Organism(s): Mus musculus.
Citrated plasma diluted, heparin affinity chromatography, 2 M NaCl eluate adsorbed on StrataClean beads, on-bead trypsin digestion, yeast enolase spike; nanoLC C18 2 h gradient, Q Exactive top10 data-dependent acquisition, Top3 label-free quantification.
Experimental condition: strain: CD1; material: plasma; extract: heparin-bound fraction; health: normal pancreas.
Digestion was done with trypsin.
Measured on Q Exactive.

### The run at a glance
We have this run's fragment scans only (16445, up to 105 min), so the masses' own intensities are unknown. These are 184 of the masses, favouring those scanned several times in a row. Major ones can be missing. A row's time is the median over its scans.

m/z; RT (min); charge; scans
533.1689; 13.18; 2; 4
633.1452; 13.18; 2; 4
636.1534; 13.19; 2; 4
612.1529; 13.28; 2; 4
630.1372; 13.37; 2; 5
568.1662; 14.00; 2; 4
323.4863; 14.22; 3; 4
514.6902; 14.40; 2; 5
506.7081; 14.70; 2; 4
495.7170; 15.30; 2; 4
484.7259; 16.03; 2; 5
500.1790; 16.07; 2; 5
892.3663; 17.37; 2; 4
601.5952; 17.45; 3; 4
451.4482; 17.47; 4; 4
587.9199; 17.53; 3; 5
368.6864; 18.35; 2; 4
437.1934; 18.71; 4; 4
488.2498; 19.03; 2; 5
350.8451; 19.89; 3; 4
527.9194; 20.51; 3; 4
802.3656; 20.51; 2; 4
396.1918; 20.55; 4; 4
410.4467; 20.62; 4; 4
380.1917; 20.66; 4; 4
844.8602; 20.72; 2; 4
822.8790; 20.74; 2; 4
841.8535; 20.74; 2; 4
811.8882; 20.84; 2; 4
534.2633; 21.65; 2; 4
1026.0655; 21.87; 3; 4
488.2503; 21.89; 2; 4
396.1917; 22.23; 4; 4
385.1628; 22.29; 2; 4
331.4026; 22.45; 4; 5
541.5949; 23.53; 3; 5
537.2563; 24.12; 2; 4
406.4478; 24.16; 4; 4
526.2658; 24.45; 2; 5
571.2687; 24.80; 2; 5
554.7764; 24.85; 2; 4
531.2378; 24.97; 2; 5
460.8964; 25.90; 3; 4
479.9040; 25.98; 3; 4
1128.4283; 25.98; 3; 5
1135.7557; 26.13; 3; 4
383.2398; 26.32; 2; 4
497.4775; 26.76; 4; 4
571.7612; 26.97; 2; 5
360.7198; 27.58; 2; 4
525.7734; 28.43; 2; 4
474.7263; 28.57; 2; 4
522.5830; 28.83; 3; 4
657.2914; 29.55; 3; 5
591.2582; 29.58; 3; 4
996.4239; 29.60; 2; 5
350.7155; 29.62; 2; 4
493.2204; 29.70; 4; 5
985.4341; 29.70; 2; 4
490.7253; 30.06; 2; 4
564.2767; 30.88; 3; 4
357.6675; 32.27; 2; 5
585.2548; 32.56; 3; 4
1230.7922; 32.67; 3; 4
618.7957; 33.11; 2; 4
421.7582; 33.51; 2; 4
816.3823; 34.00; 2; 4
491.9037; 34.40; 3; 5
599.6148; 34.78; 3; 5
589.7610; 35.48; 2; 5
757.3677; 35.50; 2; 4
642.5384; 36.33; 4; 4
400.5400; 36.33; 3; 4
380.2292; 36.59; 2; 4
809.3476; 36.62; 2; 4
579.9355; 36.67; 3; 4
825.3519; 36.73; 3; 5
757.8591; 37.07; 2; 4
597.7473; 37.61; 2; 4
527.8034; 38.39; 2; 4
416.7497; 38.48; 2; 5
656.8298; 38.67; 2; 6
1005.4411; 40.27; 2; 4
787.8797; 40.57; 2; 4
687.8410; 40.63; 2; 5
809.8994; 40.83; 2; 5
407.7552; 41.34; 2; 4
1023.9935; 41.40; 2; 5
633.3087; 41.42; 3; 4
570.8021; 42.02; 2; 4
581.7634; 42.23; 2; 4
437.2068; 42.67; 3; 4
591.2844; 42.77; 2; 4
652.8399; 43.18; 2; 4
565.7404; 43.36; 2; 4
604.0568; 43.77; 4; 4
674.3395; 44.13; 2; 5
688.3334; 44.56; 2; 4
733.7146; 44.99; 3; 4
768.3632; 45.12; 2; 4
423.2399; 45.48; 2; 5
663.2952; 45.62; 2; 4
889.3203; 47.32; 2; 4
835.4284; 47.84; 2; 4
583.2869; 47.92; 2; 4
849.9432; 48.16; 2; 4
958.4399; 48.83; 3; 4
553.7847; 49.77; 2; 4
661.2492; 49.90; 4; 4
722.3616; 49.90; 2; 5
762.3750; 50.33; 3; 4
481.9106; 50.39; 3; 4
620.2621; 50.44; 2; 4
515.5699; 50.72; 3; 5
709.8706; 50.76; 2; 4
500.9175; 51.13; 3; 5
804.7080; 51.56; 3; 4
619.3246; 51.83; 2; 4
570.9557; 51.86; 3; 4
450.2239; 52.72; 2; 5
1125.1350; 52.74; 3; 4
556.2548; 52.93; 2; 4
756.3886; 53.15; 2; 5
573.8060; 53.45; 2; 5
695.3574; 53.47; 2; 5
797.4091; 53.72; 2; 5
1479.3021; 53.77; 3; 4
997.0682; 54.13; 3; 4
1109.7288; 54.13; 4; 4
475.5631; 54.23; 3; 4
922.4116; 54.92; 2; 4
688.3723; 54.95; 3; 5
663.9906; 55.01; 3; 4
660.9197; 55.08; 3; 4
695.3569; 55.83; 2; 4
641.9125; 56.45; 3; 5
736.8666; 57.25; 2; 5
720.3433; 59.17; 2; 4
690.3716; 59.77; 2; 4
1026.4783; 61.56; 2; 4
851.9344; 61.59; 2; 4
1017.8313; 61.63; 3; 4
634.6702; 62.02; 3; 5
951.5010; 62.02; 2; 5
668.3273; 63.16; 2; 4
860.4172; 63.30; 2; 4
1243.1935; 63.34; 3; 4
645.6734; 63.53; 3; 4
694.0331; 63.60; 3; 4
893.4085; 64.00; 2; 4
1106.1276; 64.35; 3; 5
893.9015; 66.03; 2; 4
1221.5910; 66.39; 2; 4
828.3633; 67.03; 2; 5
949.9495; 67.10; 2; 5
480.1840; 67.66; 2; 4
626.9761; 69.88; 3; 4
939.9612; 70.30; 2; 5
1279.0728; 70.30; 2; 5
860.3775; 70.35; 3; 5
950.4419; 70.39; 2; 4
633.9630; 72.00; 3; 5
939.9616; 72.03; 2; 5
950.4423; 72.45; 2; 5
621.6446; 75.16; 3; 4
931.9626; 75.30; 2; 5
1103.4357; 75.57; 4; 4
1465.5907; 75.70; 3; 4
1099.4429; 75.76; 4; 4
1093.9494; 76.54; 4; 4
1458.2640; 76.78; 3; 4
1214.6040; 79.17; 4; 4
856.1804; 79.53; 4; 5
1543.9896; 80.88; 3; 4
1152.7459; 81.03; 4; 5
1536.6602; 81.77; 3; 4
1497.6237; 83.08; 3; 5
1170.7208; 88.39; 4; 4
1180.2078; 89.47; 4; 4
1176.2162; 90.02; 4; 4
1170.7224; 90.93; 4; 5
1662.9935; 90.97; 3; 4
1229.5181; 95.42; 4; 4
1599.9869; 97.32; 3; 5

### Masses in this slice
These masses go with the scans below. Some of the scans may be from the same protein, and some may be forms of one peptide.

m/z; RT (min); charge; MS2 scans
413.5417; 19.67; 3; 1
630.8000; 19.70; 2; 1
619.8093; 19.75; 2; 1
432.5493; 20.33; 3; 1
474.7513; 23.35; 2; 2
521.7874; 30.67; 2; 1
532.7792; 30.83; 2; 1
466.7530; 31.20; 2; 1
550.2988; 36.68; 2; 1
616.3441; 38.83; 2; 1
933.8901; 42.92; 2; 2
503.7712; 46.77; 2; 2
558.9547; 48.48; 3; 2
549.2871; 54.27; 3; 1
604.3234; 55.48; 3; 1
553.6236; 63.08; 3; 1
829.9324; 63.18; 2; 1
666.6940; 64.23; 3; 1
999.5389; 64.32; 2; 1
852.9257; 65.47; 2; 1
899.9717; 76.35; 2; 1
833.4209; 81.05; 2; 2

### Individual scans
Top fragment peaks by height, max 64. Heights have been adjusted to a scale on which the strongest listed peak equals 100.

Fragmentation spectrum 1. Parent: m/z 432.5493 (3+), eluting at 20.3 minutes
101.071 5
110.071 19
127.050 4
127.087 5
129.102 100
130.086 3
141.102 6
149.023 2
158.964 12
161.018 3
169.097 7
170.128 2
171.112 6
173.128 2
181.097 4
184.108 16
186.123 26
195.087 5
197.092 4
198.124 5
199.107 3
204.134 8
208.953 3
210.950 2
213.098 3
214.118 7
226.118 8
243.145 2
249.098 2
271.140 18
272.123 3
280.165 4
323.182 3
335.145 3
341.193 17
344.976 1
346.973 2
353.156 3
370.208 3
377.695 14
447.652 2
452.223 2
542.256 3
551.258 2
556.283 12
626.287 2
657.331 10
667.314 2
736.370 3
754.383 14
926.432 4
Marked peaks: y2 = 204.134, y3 = 341.193, y5 = 556.283, y6 = 657.331, y7 = 754.383, y7^2 = 377.695, y9 = 926.432, b2 = 271.140, b3 = 370.208, b5 = 542.256, y1-NH3 = 130.086, y2-H2O = 186.123, y3-H2O = 323.182, y4-NH3 = 452.223, y7-H2O = 736.370, a1 = 129.102, a2 = 243.145, internal PT-CO = 171.112, internal PT-H2O = 181.097, internal HG = 195.087, internal PT = 199.107, internal NV = 214.118, internal VGD = 272.123, internal SQH-H2O = 335.145, internal SQH = 353.156, internal PTSQH = 551.258, imm(Q) = 101.071, imm(H) = 110.071
First choice: (cam)-VNVGDPTSQHGK, fair, 65%
From: Complement C2 (Gm20547, B8JJN0), if the peptide is right

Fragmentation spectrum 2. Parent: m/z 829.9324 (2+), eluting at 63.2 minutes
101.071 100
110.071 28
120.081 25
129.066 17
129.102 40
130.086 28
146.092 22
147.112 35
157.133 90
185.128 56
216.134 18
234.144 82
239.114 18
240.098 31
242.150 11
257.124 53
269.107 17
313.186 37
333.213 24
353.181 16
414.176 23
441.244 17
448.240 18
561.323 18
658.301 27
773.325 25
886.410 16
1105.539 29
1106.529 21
Marked peaks: y1 = 147.112, y2 = 234.144, y3 = 333.213, y4 = 448.240, y5 = 561.323, y9 = 1105.539, b2 = 185.128, b3 = 313.186, b4 = 441.244, y1-H2O = 129.102, y1-NH3 = 130.086, y2-H2O = 216.134, a2 = 157.133, internal LQ = 242.150, internal QQ = 257.124, internal HM = 269.107, internal FEH = 414.176, imm(Q) = 101.071, imm(H) = 110.071, imm(F) = 120.081
First choice: ALQQIFEHMLDVSK, firm, 99%
From: Complement C2 (Gm20547, B8JJN0)

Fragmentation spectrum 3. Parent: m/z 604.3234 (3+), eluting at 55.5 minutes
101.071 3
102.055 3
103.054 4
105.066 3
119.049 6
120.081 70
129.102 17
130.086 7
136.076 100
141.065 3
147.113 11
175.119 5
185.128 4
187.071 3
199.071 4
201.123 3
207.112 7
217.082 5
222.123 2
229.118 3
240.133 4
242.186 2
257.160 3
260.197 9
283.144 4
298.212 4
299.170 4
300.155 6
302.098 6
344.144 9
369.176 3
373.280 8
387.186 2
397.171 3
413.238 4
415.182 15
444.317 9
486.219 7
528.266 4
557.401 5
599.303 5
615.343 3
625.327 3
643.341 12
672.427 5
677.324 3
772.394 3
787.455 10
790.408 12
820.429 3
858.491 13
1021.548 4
Marked peaks: y1 = 147.113, y2 = 260.197, y3 = 373.280, y4 = 444.317, y5 = 557.401, y6 = 672.427, y7 = 787.455, y8 = 858.491, y9 = 1021.548, b2 = 257.160, b6 = 643.341, b7 = 790.408, y1-H2O = 129.102, y1-NH3 = 130.086, y2-H2O = 242.186, b2-NH3 = 240.133, b2-H2O^2 = 120.081, b6-H2O = 625.327, b7-H2O = 772.394, a6 = 615.343, internal IA = 185.128, internal AD = 187.071, internal SE-H2O = 199.071, internal IS = 201.123, internal SE = 217.082, internal DI = 229.118, internal IAL = 298.212, internal QGI = 299.170, internal DIA = 300.155, internal ADD = 302.098, internal DDI = 344.144, internal GISE = 387.186, internal DIAL = 413.238, internal ADDI = 415.182, imm(Q) = 101.071, imm(E) = 102.055, imm(Y) = 136.076
First choice: KQGISEFYADDIALLK, firm, 99%
From: Complement C2 (Gm20547, B8JJN0)

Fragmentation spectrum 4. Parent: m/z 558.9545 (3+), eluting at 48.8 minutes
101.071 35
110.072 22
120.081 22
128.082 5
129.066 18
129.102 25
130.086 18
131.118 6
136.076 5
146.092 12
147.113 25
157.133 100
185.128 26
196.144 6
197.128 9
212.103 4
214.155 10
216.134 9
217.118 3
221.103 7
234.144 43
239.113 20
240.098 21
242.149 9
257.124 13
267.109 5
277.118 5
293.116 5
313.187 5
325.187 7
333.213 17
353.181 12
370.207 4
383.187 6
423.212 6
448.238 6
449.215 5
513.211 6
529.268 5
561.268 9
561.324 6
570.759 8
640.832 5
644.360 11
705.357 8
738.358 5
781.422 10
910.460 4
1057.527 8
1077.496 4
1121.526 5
Compared with scan 2, the neutral mass is about 15.99 Da heavier. Recurring here: that scan's b2, b3, y1, y2, y3, y4 and y5. Moved by the same mass: that scan's y9 to 1121.526.
Marked peaks: y1 = 147.113, y2 = 234.144, y3 = 333.213, y4 = 448.238, y5 = 561.324, y7^2 = 423.212, y9 = 1121.526, y9^2 = 561.268, b2 = 185.128, b3 = 313.187, y1-H2O = 129.102, y1-NH3 = 130.086, y2-H2O = 216.134, y2-NH3 = 217.118, y6-CH4SO = 644.360, y7-CH4SO = 781.422, y8-CH4SO = 910.460, y9-CH4SO = 1057.527, y9-CH4SO^2 = 529.268, a2 = 157.133, internal LQ-CO = 214.155, internal EH-CO = 239.113, internal LQ = 242.149, internal QQ = 257.124, internal EH = 267.109, internal FE = 277.118, internal LQQ = 370.207, internal HM(ox)LD = 513.211, imm(Q) = 101.071, imm(H) = 110.072, imm(F) = 120.081
First choice: ALQQIFEHM(ox)LDVSK, firm, 98%
From: Complement C2 (Gm20547, B8JJN0)

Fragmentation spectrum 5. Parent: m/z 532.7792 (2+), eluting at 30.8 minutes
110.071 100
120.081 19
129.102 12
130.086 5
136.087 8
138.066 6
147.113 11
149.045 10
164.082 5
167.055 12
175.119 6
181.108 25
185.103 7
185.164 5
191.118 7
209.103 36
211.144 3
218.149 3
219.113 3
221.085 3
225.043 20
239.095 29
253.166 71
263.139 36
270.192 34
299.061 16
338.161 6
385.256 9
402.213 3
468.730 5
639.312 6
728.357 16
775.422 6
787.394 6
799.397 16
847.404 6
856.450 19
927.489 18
Marked peaks: y1 = 147.113, y2 = 218.149, y7 = 856.450, y8 = 927.489, b2 = 209.103, b7 = 847.404, y1-H2O = 129.102, y1-NH3 = 130.086, b3-H2O = 338.161, a2 = 181.108, internal AF-CO = 191.118, internal AF = 219.113, imm(H) = 110.071, imm(F) = 120.081
First choice: HAFILQDAK, carrying a sodium ion in place of a proton (+21.982 Da) at an undetermined site, good, 90%
From: Complement C2 (Gm20547, B8JJN0)

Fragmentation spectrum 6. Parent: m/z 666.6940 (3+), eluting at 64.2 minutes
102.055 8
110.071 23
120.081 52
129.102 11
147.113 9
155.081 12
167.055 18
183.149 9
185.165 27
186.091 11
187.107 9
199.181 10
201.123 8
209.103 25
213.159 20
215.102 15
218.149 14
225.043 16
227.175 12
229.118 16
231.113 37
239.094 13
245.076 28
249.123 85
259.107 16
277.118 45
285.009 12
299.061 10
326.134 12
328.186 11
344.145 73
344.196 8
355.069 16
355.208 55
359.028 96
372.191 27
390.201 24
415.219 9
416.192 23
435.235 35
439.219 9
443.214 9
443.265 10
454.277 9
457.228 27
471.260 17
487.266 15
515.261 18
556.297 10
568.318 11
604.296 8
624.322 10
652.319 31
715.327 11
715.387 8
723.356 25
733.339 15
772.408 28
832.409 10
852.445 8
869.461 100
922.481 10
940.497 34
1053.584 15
Marked peaks: y1 = 147.113, y2 = 218.149, y3 = 355.208, y4 = 454.277, y5 = 568.318, y6 = 715.387, y7 = 772.408, y8 = 869.461, y8^2 = 435.235, y9 = 940.497, y10 = 1053.584, b2 = 277.118, b3 = 390.201, b6 = 733.339, b7 = 832.409, y1-H2O = 129.102, y2-NH3 = 201.123, b2-H2O = 259.107, b3-H2O = 372.191, b4-H2O = 471.260, b6-H2O = 715.327, a1 = 102.055, a2 = 249.123, internal PG = 155.081, internal LV-CO = 185.165, internal DV-CO = 187.107, internal II-CO = 199.181, internal HA = 209.103, internal LV = 213.159, internal DV = 215.102, internal II = 227.175, internal VE = 229.118, internal ED = 245.076, internal VED-H2O = 326.134, internal DVI = 328.186, internal VED = 344.145, internal PGFN = 416.192, internal VEDV = 443.214, internal LVED = 457.228, internal PGFNV = 515.261, internal PGFNVH = 652.319, imm(H) = 110.071, imm(F) = 120.081
First choice: EFLVEDVIIAPGFNVHAK, firm, 99%
From: Complement C2 (Gm20547, B8JJN0)

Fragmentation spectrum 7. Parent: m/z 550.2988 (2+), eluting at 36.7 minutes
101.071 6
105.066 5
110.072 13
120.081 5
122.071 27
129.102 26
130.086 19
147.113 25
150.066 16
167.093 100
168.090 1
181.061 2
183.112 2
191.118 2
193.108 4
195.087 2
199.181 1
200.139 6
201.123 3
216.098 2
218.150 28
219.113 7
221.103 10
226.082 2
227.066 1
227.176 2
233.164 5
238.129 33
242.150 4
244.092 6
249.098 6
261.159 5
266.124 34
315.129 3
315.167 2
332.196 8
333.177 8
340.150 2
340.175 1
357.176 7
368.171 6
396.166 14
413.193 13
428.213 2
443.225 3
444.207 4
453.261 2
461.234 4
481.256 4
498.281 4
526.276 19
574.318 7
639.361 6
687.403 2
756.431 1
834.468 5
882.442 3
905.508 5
Against scan 5, the neutral mass is about 35.04 Da heavier. Shared peaks include that scan's y1 and y2. Shifted by that mass: scan 5's b7 to 882.442.
Marked peaks: y1 = 147.113, y2 = 218.150, y3 = 333.177, y4 = 461.234, y5 = 574.318, y6 = 687.403, y7 = 834.468, y8 = 905.508, y8^2 = 453.261, b1 = 195.087, b2 = 266.124, b3 = 413.193, b4 = 526.276, b5 = 639.361, b7 = 882.442, y1-H2O = 129.102, y1-NH3 = 130.086, y2-H2O = 200.139, y2-NH3 = 201.123, y3-H2O = 315.167, y4-H2O = 443.225, y4-NH3 = 444.207, a1 = 167.093, a2 = 238.129, a4 = 498.281, internal AF-CO = 191.118, internal IL-CO = 199.181, internal QD-CO = 216.098, internal AF = 219.113, internal IL = 227.176, internal FI-CO = 233.164, internal LQ = 242.150, internal QD = 244.092, internal FI = 261.159, internal QDA = 315.129, internal AFI = 332.196, internal LQD = 357.176, internal LQDA = 428.213, imm(Q) = 101.071, imm(H) = 110.072, imm(F) = 120.081
First choice: (cam)-HAFILQDAK, fair, 75%; else H(cam)AFILQDAK, speculative, 15%
From: Complement C2 (Gm20547, B8JJN0)

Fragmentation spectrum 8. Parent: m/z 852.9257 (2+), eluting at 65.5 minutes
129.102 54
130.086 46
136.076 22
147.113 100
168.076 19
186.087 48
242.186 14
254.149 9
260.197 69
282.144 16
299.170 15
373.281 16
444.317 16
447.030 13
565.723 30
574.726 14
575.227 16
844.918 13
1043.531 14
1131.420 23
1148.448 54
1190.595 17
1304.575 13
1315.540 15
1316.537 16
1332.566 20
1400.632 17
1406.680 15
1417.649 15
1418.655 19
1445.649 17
Against scan 3, this peptide measures about 106.11 Da lighter. Recurring here: that scan's y1, y2, y3 and y4.
Marked peaks: y1 = 147.113, y2 = 260.197, y3 = 373.281, y4 = 444.317, y9 = 1043.531, y10 = 1190.595, y12 = 1406.680, b2 = 186.087, b3 = 299.170, b10 = 1148.448, b12 = 1332.566, b13 = 1445.649, y1-H2O = 129.102, y1-NH3 = 130.086, y2-H2O = 242.186, b2-H2O = 168.076, b3-NH3 = 282.144, b10-NH3 = 1131.420, b12-NH3 = 1315.540, a12 = 1304.575, a13 = 1417.649, imm(Y) = 136.076, b12-NH3 M+1 = 1316.537, a13 M+1 = 1418.655
First choice: QGISEFYADDIALLK with a sodium ion in place of a proton (+21.982 Da) (unlocalised), good, 90%
From: Complement C2 (Gm20547, B8JJN0)

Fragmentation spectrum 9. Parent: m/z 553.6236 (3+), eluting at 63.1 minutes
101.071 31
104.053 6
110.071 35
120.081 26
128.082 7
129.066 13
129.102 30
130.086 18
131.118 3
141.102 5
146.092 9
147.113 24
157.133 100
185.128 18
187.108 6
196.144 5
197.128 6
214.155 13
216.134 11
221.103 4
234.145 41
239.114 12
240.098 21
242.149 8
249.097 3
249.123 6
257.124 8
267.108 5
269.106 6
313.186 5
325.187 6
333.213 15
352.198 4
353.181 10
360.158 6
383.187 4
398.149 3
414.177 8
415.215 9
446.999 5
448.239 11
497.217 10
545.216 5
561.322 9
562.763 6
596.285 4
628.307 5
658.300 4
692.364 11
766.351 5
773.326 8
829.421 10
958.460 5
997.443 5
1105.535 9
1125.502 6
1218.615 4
Same neutral mass as scan 2, at another charge and at about the same time. The peaks in common include that scan's b2, b3, y1, y2, y3, y4, y5 and y9.
Marked peaks: y1 = 147.113, y2 = 234.145, y3 = 333.213, y4 = 448.239, y5 = 561.322, y6 = 692.364, y7 = 829.421, y7^2 = 415.215, y8 = 958.460, y9 = 1105.535, y10 = 1218.615, b2 = 185.128, b3 = 313.186, y1-H2O = 129.102, y1-NH3 = 130.086, y2-H2O = 216.134, a2 = 157.133, internal VS = 187.108, internal LQ-CO = 214.155, internal EH-CO = 239.114, internal LQ = 242.149, internal EH-H2O = 249.097, internal QQ = 257.124, internal EH = 267.108, internal HM = 269.106, internal MLD = 360.158, internal EHM = 398.149, internal FEH = 414.177, internal HMLD = 497.217, internal FEHM = 545.216, imm(Q) = 101.071, imm(M) = 104.053, imm(H) = 110.071, imm(F) = 120.081
First choice: ALQQIFEHMLDVSK, firm, 99%
From: Complement C2 (Gm20547, B8JJN0)

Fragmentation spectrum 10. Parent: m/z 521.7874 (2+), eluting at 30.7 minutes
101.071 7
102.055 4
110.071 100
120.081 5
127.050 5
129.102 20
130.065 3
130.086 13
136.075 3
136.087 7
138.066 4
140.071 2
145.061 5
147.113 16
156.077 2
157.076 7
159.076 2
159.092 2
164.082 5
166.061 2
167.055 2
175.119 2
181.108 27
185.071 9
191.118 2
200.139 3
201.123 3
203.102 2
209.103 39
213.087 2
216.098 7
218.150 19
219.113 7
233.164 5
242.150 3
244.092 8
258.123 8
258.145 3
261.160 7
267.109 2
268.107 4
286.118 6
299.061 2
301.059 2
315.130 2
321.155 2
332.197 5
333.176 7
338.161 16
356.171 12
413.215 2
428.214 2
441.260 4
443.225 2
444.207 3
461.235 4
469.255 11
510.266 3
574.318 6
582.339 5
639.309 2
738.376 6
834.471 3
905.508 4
Compared with scan 5, this peptide measures about 21.98 Da lighter. Shared peaks include that scan's b2, y1 and y2. Moved by the same mass: scan 5's y7 to 834.471, y8 to 905.508.
Marked peaks: y1 = 147.113, y2 = 218.150, y3 = 333.176, y4 = 461.235, y5 = 574.318, y7 = 834.471, y8 = 905.508, b2 = 209.103, b3 = 356.171, b4 = 469.255, b5 = 582.339, b7^2 = 413.215, y1-H2O = 129.102, y1-NH3 = 130.086, y2-H2O = 200.139, y2-NH3 = 201.123, y4-H2O = 443.225, y4-NH3 = 444.207, b3-H2O = 338.161, a2 = 181.108, a4 = 441.260, internal AF-CO = 191.118, internal QD-CO = 216.098, internal AF = 219.113, internal FI-CO = 233.164, internal LQ = 242.150, internal QD = 244.092, internal FI = 261.160, internal QDA = 315.130, internal AFI = 332.197, internal LQDA = 428.214, imm(Q) = 101.071, imm(H) = 110.071, imm(F) = 120.081
First choice: HAFILQDAK, firm, 99%
From: Complement C2 (Gm20547, B8JJN0)

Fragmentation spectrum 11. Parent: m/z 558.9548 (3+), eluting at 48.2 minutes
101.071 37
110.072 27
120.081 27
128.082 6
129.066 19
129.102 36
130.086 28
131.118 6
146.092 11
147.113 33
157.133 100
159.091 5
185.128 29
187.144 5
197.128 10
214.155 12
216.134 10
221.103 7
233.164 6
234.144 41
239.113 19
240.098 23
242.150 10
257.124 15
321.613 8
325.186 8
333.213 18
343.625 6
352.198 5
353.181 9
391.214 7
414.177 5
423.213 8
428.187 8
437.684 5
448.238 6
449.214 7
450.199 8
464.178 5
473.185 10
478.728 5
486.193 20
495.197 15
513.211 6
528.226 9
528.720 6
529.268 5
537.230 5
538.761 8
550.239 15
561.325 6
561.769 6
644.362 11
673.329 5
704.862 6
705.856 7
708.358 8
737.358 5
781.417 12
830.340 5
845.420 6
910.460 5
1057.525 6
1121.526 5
The same precursor as scan 4. Shared peaks include scan 4's b2, y1, y2, y3, y4, y5, y7^2 and y9.
Marked peaks: y1 = 147.113, y2 = 234.144, y3 = 333.213, y4 = 448.238, y5 = 561.325, y6 = 708.358, y7 = 845.420, y7^2 = 423.213, y9 = 1121.526, b2 = 185.128, y1-H2O = 129.102, y1-NH3 = 130.086, y2-H2O = 216.134, y6-CH4SO = 644.362, y7-CH4SO = 781.417, y7-CH4SO^2 = 391.214, y8-CH4SO = 910.460, y8-H2O^2 = 478.728, y9-CH4SO = 1057.525, y11-NH3^2 = 673.329, y12-NH3^2 = 737.358, a2 = 157.133, internal LQ-CO = 214.155, internal LQ = 242.150, internal QQ = 257.124, internal FEH = 414.177, internal HM(ox)LD = 513.211, imm(Q) = 101.071, imm(H) = 110.072, imm(F) = 120.081
First choice: ALQQIFEHM(ox)LDVSK, firm, 99%
From: Complement C2 (Gm20547, B8JJN0)

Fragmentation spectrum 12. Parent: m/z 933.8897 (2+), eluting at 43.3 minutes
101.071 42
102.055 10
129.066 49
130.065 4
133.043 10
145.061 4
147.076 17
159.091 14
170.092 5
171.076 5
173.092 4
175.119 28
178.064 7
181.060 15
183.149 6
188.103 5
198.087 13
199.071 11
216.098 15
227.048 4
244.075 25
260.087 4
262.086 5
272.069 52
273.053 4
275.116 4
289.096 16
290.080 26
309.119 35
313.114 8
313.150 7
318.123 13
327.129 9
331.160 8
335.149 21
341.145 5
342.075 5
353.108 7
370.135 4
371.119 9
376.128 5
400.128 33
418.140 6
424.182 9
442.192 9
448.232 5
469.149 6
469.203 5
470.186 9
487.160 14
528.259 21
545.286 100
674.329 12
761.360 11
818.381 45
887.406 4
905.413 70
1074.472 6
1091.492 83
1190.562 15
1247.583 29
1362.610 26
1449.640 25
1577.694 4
Marked peaks: y1 = 175.119, y2 = 335.149, y3 = 448.232, y4 = 545.286, y5 = 674.329, y6 = 761.360, y7 = 818.381, y8 = 905.413, y9 = 1091.492, y10 = 1190.562, y11 = 1247.583, y12 = 1362.610, y13 = 1449.640, y14 = 1577.694, b2 = 290.080, b3 = 418.140, y2-NH3 = 318.123, y4-NH3 = 528.259, y8-H2O = 887.406, y9-NH3 = 1074.472, b2-H2O = 272.069, b3-H2O = 400.128, b4-H2O = 487.160, a1 = 102.055, a2 = 262.086, internal SG = 145.061, internal QS-CO = 188.103, internal QS-H2O = 198.087, internal QS = 216.098, internal SN(deam)G = 260.087, internal C(cam)Q = 289.096, internal C(cam)QS = 376.128, imm(Q) = 101.071, imm(C(cam)) = 133.043, imm(W) = 159.091
First choice: EC(cam)QSN(deam)GVWSGSEPIC(cam)R, firm, 99%
From: Complement C2 (Gm20547, B8JJN0)

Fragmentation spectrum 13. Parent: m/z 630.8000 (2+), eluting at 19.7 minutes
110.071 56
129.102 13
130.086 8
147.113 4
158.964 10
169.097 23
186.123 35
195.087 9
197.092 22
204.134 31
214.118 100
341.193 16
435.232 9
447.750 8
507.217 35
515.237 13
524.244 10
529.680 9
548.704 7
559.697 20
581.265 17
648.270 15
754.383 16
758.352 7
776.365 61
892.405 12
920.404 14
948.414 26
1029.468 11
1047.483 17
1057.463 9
Marked peaks: y1 = 147.113, y2 = 204.134, y3 = 341.193, y7 = 754.383, y9 = 948.414, y10 = 1047.483, y10^2 = 524.244, y11^2 = 581.265, b2 = 214.118, b5 = 507.217, b9 = 920.404, b10 = 1057.463, y1-H2O = 129.102, y1-NH3 = 130.086, y10-H2O = 1029.468, y10-H2O^2 = 515.237, b2-NH3 = 197.092, a2 = 186.123, internal HG = 195.087, imm(H) = 110.071
First choice: VNVGDPTSQHGK plus a sodium ion in place of a proton (+21.982 Da), site not determined, good, 90%
From: Complement C2 (Gm20547, B8JJN0)

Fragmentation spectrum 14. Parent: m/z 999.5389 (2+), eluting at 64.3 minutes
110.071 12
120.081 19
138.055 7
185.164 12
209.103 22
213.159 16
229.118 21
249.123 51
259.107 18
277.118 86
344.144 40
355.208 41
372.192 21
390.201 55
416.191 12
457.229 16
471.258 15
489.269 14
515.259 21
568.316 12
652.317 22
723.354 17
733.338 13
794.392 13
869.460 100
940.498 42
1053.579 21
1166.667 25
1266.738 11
Same neutral mass as scan 6, at another charge and at about the same time. Recurring here: scan 6's b2, b3, b6, y3, y5, y8, y9 and y10.
Marked peaks: y3 = 355.208, y5 = 568.316, y8 = 869.460, y9 = 940.498, y10 = 1053.579, y11 = 1166.667, b2 = 277.118, b3 = 390.201, b4 = 489.269, b6 = 733.338, b2-H2O = 259.107, b3-H2O = 372.192, b4-H2O = 471.258, a2 = 249.123, internal LV-CO = 185.164, internal HA = 209.103, internal LV = 213.159, internal VE = 229.118, internal VED = 344.144, internal PGFN = 416.191, internal LVED = 457.229, internal PGFNV = 515.259, internal PGFNVH = 652.317, imm(H) = 110.071, imm(F) = 120.081
First choice: EFLVEDVIIAPGFNVHAK, firm, 99%
From: Complement C2 (Gm20547, B8JJN0)

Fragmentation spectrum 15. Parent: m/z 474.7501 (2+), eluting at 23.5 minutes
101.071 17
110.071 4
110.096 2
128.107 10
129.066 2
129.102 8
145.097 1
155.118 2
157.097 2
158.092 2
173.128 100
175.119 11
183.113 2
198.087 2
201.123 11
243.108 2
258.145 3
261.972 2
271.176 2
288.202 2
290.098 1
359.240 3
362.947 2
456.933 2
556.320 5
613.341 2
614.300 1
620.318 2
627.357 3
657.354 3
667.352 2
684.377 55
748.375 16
Marked peaks: y1 = 175.119, y2 = 288.202, y3 = 359.240, y5 = 620.318, y7 = 748.375, b2 = 201.123, b3 = 258.145, y1-NH3 = 158.092, y2-NH3 = 271.176, y5-CH4SO = 556.320, y6-CH4SO = 627.357, y7-CH4SO = 684.377, b2-H2O = 183.113, a2 = 173.128, internal GA-CO = 101.071, internal GA = 129.066, internal VG-CO = 129.102, internal VG = 157.097, internal GAN = 243.108
First choice: TVGANM(ox)ALR, firm, 99%
From: Complement C2 (Gm20547, B8JJN0)

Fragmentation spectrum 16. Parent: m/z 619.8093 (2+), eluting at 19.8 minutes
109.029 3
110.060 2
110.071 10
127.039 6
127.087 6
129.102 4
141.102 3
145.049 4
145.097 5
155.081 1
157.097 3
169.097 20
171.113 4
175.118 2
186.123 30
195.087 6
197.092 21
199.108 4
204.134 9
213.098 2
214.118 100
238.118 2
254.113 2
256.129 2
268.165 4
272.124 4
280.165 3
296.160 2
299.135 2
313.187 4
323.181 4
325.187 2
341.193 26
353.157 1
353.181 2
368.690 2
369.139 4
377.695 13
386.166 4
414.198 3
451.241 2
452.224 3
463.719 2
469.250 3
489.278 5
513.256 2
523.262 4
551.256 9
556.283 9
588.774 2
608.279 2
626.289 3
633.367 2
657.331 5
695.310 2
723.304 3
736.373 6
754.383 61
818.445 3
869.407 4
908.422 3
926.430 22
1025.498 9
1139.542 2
Compared with scan 13, the neutral mass is about 21.98 Da lighter. Shared peaks include scan 13's b2, y2, y3 and y7. Moved by the same mass, divided by the ion's charge: that scan's y9 to 926.430, y10 to 1025.498, y10^2 to 513.256.
Marked peaks: y2 = 204.134, y3 = 341.193, y4 = 469.250, y5 = 556.283, y6 = 657.331, y7 = 754.383, y7^2 = 377.695, y8 = 869.407, y9 = 926.430, y9^2 = 463.719, y10 = 1025.498, y10^2 = 513.256, y11 = 1139.542, b2 = 214.118, b3 = 313.187, y1-H2O = 129.102, y3-H2O = 323.181, y4-H2O = 451.241, y4-NH3 = 452.224, y7-H2O = 736.373, y7-H2O^2 = 368.690, y9-H2O = 908.422, b2-NH3 = 197.092, b3-NH3 = 296.160, b4-NH3 = 353.181, a2 = 186.123, internal VG = 157.097, internal PT-CO = 171.113, internal HG = 195.087, internal PT = 199.108, internal VGD = 272.124, internal SQH = 353.157, internal NVGD = 386.166, internal PTSQ = 414.198, internal PTSQH = 551.256, internal PTSQHG = 608.279, imm(H) = 110.071
First choice: VNVGDPTSQHGK, firm, 99%
From: Complement C2 (Gm20547, B8JJN0)

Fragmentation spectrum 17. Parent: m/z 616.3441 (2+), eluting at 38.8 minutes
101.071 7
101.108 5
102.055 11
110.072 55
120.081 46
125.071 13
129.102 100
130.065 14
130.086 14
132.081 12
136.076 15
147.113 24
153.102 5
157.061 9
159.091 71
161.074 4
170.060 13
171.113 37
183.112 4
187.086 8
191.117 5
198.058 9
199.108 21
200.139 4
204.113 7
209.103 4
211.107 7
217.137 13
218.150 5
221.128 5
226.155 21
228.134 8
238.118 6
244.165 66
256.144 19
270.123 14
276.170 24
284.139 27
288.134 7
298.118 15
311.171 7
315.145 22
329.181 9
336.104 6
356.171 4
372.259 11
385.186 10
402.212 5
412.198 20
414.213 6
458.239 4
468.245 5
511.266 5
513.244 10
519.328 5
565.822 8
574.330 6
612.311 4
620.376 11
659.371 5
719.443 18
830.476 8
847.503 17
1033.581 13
Marked peaks: y1 = 147.113, y2 = 244.165, y3 = 372.259, y4 = 519.328, y5 = 620.376, y6 = 719.443, y7 = 847.503, y8 = 1033.581, y9^2 = 565.822, b2 = 199.108, b3 = 385.186, b4 = 513.244, b5 = 612.311, y1-H2O = 129.102, y1-NH3 = 130.086, y2-H2O = 226.155, y7-NH3 = 830.476, a2 = 171.113, internal QV-CO = 200.139, internal QV = 228.134, internal PW-CO = 256.144, internal FK = 276.170, internal PW = 284.139, internal QVT-H2O = 311.171, internal WQ = 315.145, internal QVT = 329.181, internal PWQ = 412.198, internal WQV = 414.213, internal PWQV = 511.266, imm(Q) = 101.071, imm(K) = 101.108, imm(F) = 120.081, imm(W) = 159.091
First choice: TPWQVTFKPK, firm, 99%
From: Complement C2 (Gm20547, B8JJN0)

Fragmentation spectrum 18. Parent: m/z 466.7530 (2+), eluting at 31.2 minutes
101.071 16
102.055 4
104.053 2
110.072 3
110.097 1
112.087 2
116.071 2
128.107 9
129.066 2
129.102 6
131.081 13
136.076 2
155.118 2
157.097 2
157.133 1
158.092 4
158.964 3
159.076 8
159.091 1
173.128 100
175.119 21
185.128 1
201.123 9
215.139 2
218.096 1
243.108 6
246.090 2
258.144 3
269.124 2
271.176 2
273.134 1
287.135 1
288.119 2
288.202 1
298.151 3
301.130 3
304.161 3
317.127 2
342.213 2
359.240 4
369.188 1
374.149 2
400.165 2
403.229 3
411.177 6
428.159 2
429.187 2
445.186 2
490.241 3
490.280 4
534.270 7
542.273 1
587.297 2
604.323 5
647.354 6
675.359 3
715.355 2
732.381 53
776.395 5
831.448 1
Against scan 15, this peptide measures about 15.99 Da lighter. The peaks in common include that scan's b2, b3, y1, y2 and y3. Shifted by that mass: scan 15's y5 to 604.323, y7 to 732.381.
Marked peaks: y1 = 175.119, y2 = 288.202, y3 = 359.240, y4 = 490.280, y5 = 604.323, y6 = 675.359, y7 = 732.381, y8 = 831.448, b2 = 201.123, b3 = 258.144, y1-NH3 = 158.092, y2-NH3 = 271.176, y3-NH3 = 342.213, y5-NH3 = 587.297, y7-NH3 = 715.355, a2 = 173.128, internal GA-CO = 101.071, internal GA = 129.066, internal VG-CO = 129.102, internal VG = 157.097, internal AL-CO = 157.133, internal AL = 185.128, internal NM-CO = 218.096, internal GAN = 243.108, internal NM = 246.090, internal ANM = 317.127, internal GANM = 374.149, imm(M) = 104.053, imm(R-NH3) = 112.087
First choice: TVGANMALR, firm, 99%
From: Complement C2 (Gm20547, B8JJN0)

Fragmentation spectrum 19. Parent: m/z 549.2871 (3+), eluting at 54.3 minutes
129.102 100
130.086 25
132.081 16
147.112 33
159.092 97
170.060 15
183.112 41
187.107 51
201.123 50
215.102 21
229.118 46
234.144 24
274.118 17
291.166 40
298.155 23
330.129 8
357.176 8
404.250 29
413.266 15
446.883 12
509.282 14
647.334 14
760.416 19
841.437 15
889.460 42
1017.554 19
Marked peaks: y1 = 147.112, y2 = 234.144, y3 = 291.166, y4 = 404.250, y6 = 647.334, y7 = 760.416, y8 = 889.460, y9 = 1017.554, y9^2 = 509.282, b2 = 229.118, y1-H2O = 129.102, y1-NH3 = 130.086, a2 = 201.123, internal DV-CO = 187.107, internal DV = 215.102, internal DVD = 330.129, internal ELN = 357.176, imm(W) = 159.092
First choice: LDVDWKELNELGSK, firm, 99%
From: Complement C2 (Gm20547, B8JJN0)

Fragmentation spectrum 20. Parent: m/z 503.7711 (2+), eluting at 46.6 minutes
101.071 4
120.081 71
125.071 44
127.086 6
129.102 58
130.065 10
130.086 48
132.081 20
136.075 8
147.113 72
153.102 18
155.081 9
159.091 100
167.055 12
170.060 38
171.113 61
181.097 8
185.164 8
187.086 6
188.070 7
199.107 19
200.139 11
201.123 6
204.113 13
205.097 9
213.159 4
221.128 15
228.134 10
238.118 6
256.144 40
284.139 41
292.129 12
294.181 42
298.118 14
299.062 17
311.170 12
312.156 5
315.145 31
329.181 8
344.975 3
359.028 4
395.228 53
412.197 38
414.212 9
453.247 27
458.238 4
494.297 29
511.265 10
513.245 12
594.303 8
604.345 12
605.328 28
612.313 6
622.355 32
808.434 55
Relative to scan 17, this peptide measures about 225.15 Da lighter. Recurring here: scan 17's b2, b4, b5 and y1. Moved by the same mass: scan 17's y4 to 294.181 (y2 here), y5 to 395.228 (y3 here), y6 to 494.297 (y4 here), y7 to 622.355 (y5 here), y8 to 808.434 (y6 here).
Marked peaks: y1 = 147.113, y2 = 294.181, y3 = 395.228, y4 = 494.297, y5 = 622.355, y6 = 808.434, y7^2 = 453.247, b2 = 199.107, b4 = 513.245, b5 = 612.313, y1-H2O = 129.102, y1-NH3 = 130.086, y5-H2O = 604.345, y5-NH3 = 605.328, b2-H2O = 181.097, b5-H2O = 594.303, a2 = 171.113, internal QV-CO = 200.139, internal VT = 201.123, internal QV = 228.134, internal PW-CO = 256.144, internal PW = 284.139, internal QVT-H2O = 311.170, internal WQ = 315.145, internal QVT = 329.181, internal PWQ = 412.197, internal WQV = 414.212, internal PWQV = 511.265, imm(Q) = 101.071, imm(F) = 120.081, imm(W) = 159.091
First choice: TPWQVTFK, firm, 99%
From: Complement C2 (Gm20547, B8JJN0)

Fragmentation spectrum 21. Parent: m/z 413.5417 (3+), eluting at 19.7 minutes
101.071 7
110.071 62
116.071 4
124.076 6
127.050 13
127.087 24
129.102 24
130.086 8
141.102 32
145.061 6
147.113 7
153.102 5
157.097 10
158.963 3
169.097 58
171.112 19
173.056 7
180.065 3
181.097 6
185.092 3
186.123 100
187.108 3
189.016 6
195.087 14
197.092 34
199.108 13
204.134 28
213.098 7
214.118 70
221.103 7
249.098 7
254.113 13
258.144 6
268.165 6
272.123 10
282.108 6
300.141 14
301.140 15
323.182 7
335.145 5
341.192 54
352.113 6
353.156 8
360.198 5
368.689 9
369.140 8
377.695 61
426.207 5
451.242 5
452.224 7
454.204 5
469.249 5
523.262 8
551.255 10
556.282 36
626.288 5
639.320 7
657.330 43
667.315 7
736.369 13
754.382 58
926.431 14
Same neutral mass as scan 16, at another charge and at about the same time. Recurring here: that scan's y2, y3, y4, y5, y6, y7, y7^2 and y9.
Marked peaks: y1 = 147.113, y2 = 204.134, y3 = 341.192, y4 = 469.249, y5 = 556.282, y6 = 657.330, y7 = 754.382, y7^2 = 377.695, y9 = 926.431, b2 = 214.118, y1-H2O = 129.102, y1-NH3 = 130.086, y2-NH3 = 187.108, y3-H2O = 323.182, y4-H2O = 451.242, y4-NH3 = 452.224, y6-H2O = 639.320, y7-H2O = 736.369, y7-H2O^2 = 368.689, y8-H2O^2 = 426.207, b2-NH3 = 197.092, a2 = 186.123, internal GD-CO = 145.061, internal VG = 157.097, internal PT-CO = 171.112, internal GD = 173.056, internal PT-H2O = 181.097, internal HG = 195.087, internal PT = 199.108, internal VGD = 272.123, internal SQH-H2O = 335.145, internal SQH = 353.156, internal TSQH = 454.204, internal PTSQH = 551.255, imm(Q) = 101.071, imm(H) = 110.071
First choice: VNVGDPTSQHGK, firm, 99%
From: Complement C2 (Gm20547, B8JJN0)

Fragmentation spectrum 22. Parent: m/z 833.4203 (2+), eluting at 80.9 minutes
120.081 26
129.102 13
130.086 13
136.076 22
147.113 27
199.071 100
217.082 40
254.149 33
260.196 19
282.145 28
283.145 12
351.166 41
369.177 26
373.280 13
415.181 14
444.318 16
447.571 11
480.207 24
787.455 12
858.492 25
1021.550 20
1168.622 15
Against scan 8, the neutral mass is about 39.01 Da lighter. The peaks in common include that scan's y1, y2, y3 and y4.
Marked peaks: y1 = 147.113, y2 = 260.196, y3 = 373.280, y4 = 444.318, y7 = 787.455, y8 = 858.492, y9 = 1021.550, y10 = 1168.622, b3 = 282.145, b4 = 369.177, y1-H2O = 129.102, y1-NH3 = 130.086, b4-H2O = 351.166, b5-H2O = 480.207, a3 = 254.149, internal SE-H2O = 199.071, internal SE = 217.082, internal ADDI = 415.181, imm(F) = 120.081, imm(Y) = 136.076
First choice: (pyro)-QGISEFYADDIALLK, firm, 99%
From: Complement C2 (Gm20547, B8JJN0)

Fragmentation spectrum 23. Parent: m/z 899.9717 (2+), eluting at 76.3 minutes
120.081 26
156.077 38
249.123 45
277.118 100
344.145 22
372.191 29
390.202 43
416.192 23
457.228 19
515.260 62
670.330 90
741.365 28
Compared with scan 6, this peptide measures about 199.13 Da lighter. Shared peaks include that scan's b2 and b3. Shifted by that mass: that scan's y3 to 156.077 (y1 here), y8 to 670.330 (y6 here), y9 to 741.365 (y7 here).
Marked peaks: y1 = 156.077, y6 = 670.330, y7 = 741.365, b2 = 277.118, b3 = 390.202, b3-H2O = 372.191, a2 = 249.123, internal VED = 344.145, internal PGFN = 416.192, internal LVED = 457.228, internal PGFNV = 515.260, imm(F) = 120.081
First choice: EFLVEDVIIAPGFNVH, good, 90%
From: Complement C2 (Gm20547, B8JJN0)

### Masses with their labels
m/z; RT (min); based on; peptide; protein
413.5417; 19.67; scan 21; VNVGDPTSQHGK; Complement C2 (B8JJN0)
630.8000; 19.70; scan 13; VNVGDPTSQHGK plus a sodium ion in place of a proton (+21.982 Da), site not determined; Complement C2 (B8JJN0)
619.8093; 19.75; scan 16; VNVGDPTSQHGK; Complement C2 (B8JJN0)
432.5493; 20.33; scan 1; (cam)-VNVGDPTSQHGK (uncertain); Complement C2 (B8JJN0), if the peptide is right
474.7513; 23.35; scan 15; TVGANM(ox)ALR; Complement C2 (B8JJN0)
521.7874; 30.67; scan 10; HAFILQDAK; Complement C2 (B8JJN0)
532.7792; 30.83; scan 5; HAFILQDAK, carrying a sodium ion in place of a proton (+21.982 Da) at an undetermined site; Complement C2 (B8JJN0)
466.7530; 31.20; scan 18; TVGANMALR; Complement C2 (B8JJN0)
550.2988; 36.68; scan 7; (cam)-HAFILQDAK (site uncertain); Complement C2 (B8JJN0)
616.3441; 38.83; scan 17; TPWQVTFKPK; Complement C2 (B8JJN0)
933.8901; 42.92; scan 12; EC(cam)QSN(deam)GVWSGSEPIC(cam)R; Complement C2 (B8JJN0)
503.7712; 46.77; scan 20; TPWQVTFK; Complement C2 (B8JJN0)
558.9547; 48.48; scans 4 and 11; ALQQIFEHM(ox)LDVSK; Complement C2 (B8JJN0)
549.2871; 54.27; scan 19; LDVDWKELNELGSK; Complement C2 (B8JJN0)
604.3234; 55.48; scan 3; KQGISEFYADDIALLK; Complement C2 (B8JJN0)
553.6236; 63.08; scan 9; ALQQIFEHMLDVSK; Complement C2 (B8JJN0)
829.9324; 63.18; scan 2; ALQQIFEHMLDVSK; Complement C2 (B8JJN0)
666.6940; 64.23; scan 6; EFLVEDVIIAPGFNVHAK; Complement C2 (B8JJN0)
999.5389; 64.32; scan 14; EFLVEDVIIAPGFNVHAK; Complement C2 (B8JJN0)
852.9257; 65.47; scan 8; QGISEFYADDIALLK + a sodium ion in place of a proton (+21.982 Da) (site open); Complement C2 (B8JJN0)
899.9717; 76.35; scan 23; EFLVEDVIIAPGFNVH; Complement C2 (B8JJN0)
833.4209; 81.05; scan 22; (pyro)-QGISEFYADDIALLK; Complement C2 (B8JJN0)

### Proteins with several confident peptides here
- Scans 2, 3, 4, 5, 6, 7, 8, 9, 10, 11, 12, 13, 14, 15, 16, 17, 18, 19, 20, 21, 22 and 23: 12 peptides of Complement C2 (Gm20547, B8JJN0). These scans cover residues 134-149, 270-283, 289-311, 332-341, 376-405, 407-422 and 441-449 of its 1276 residues. Scan 1 may belong here too.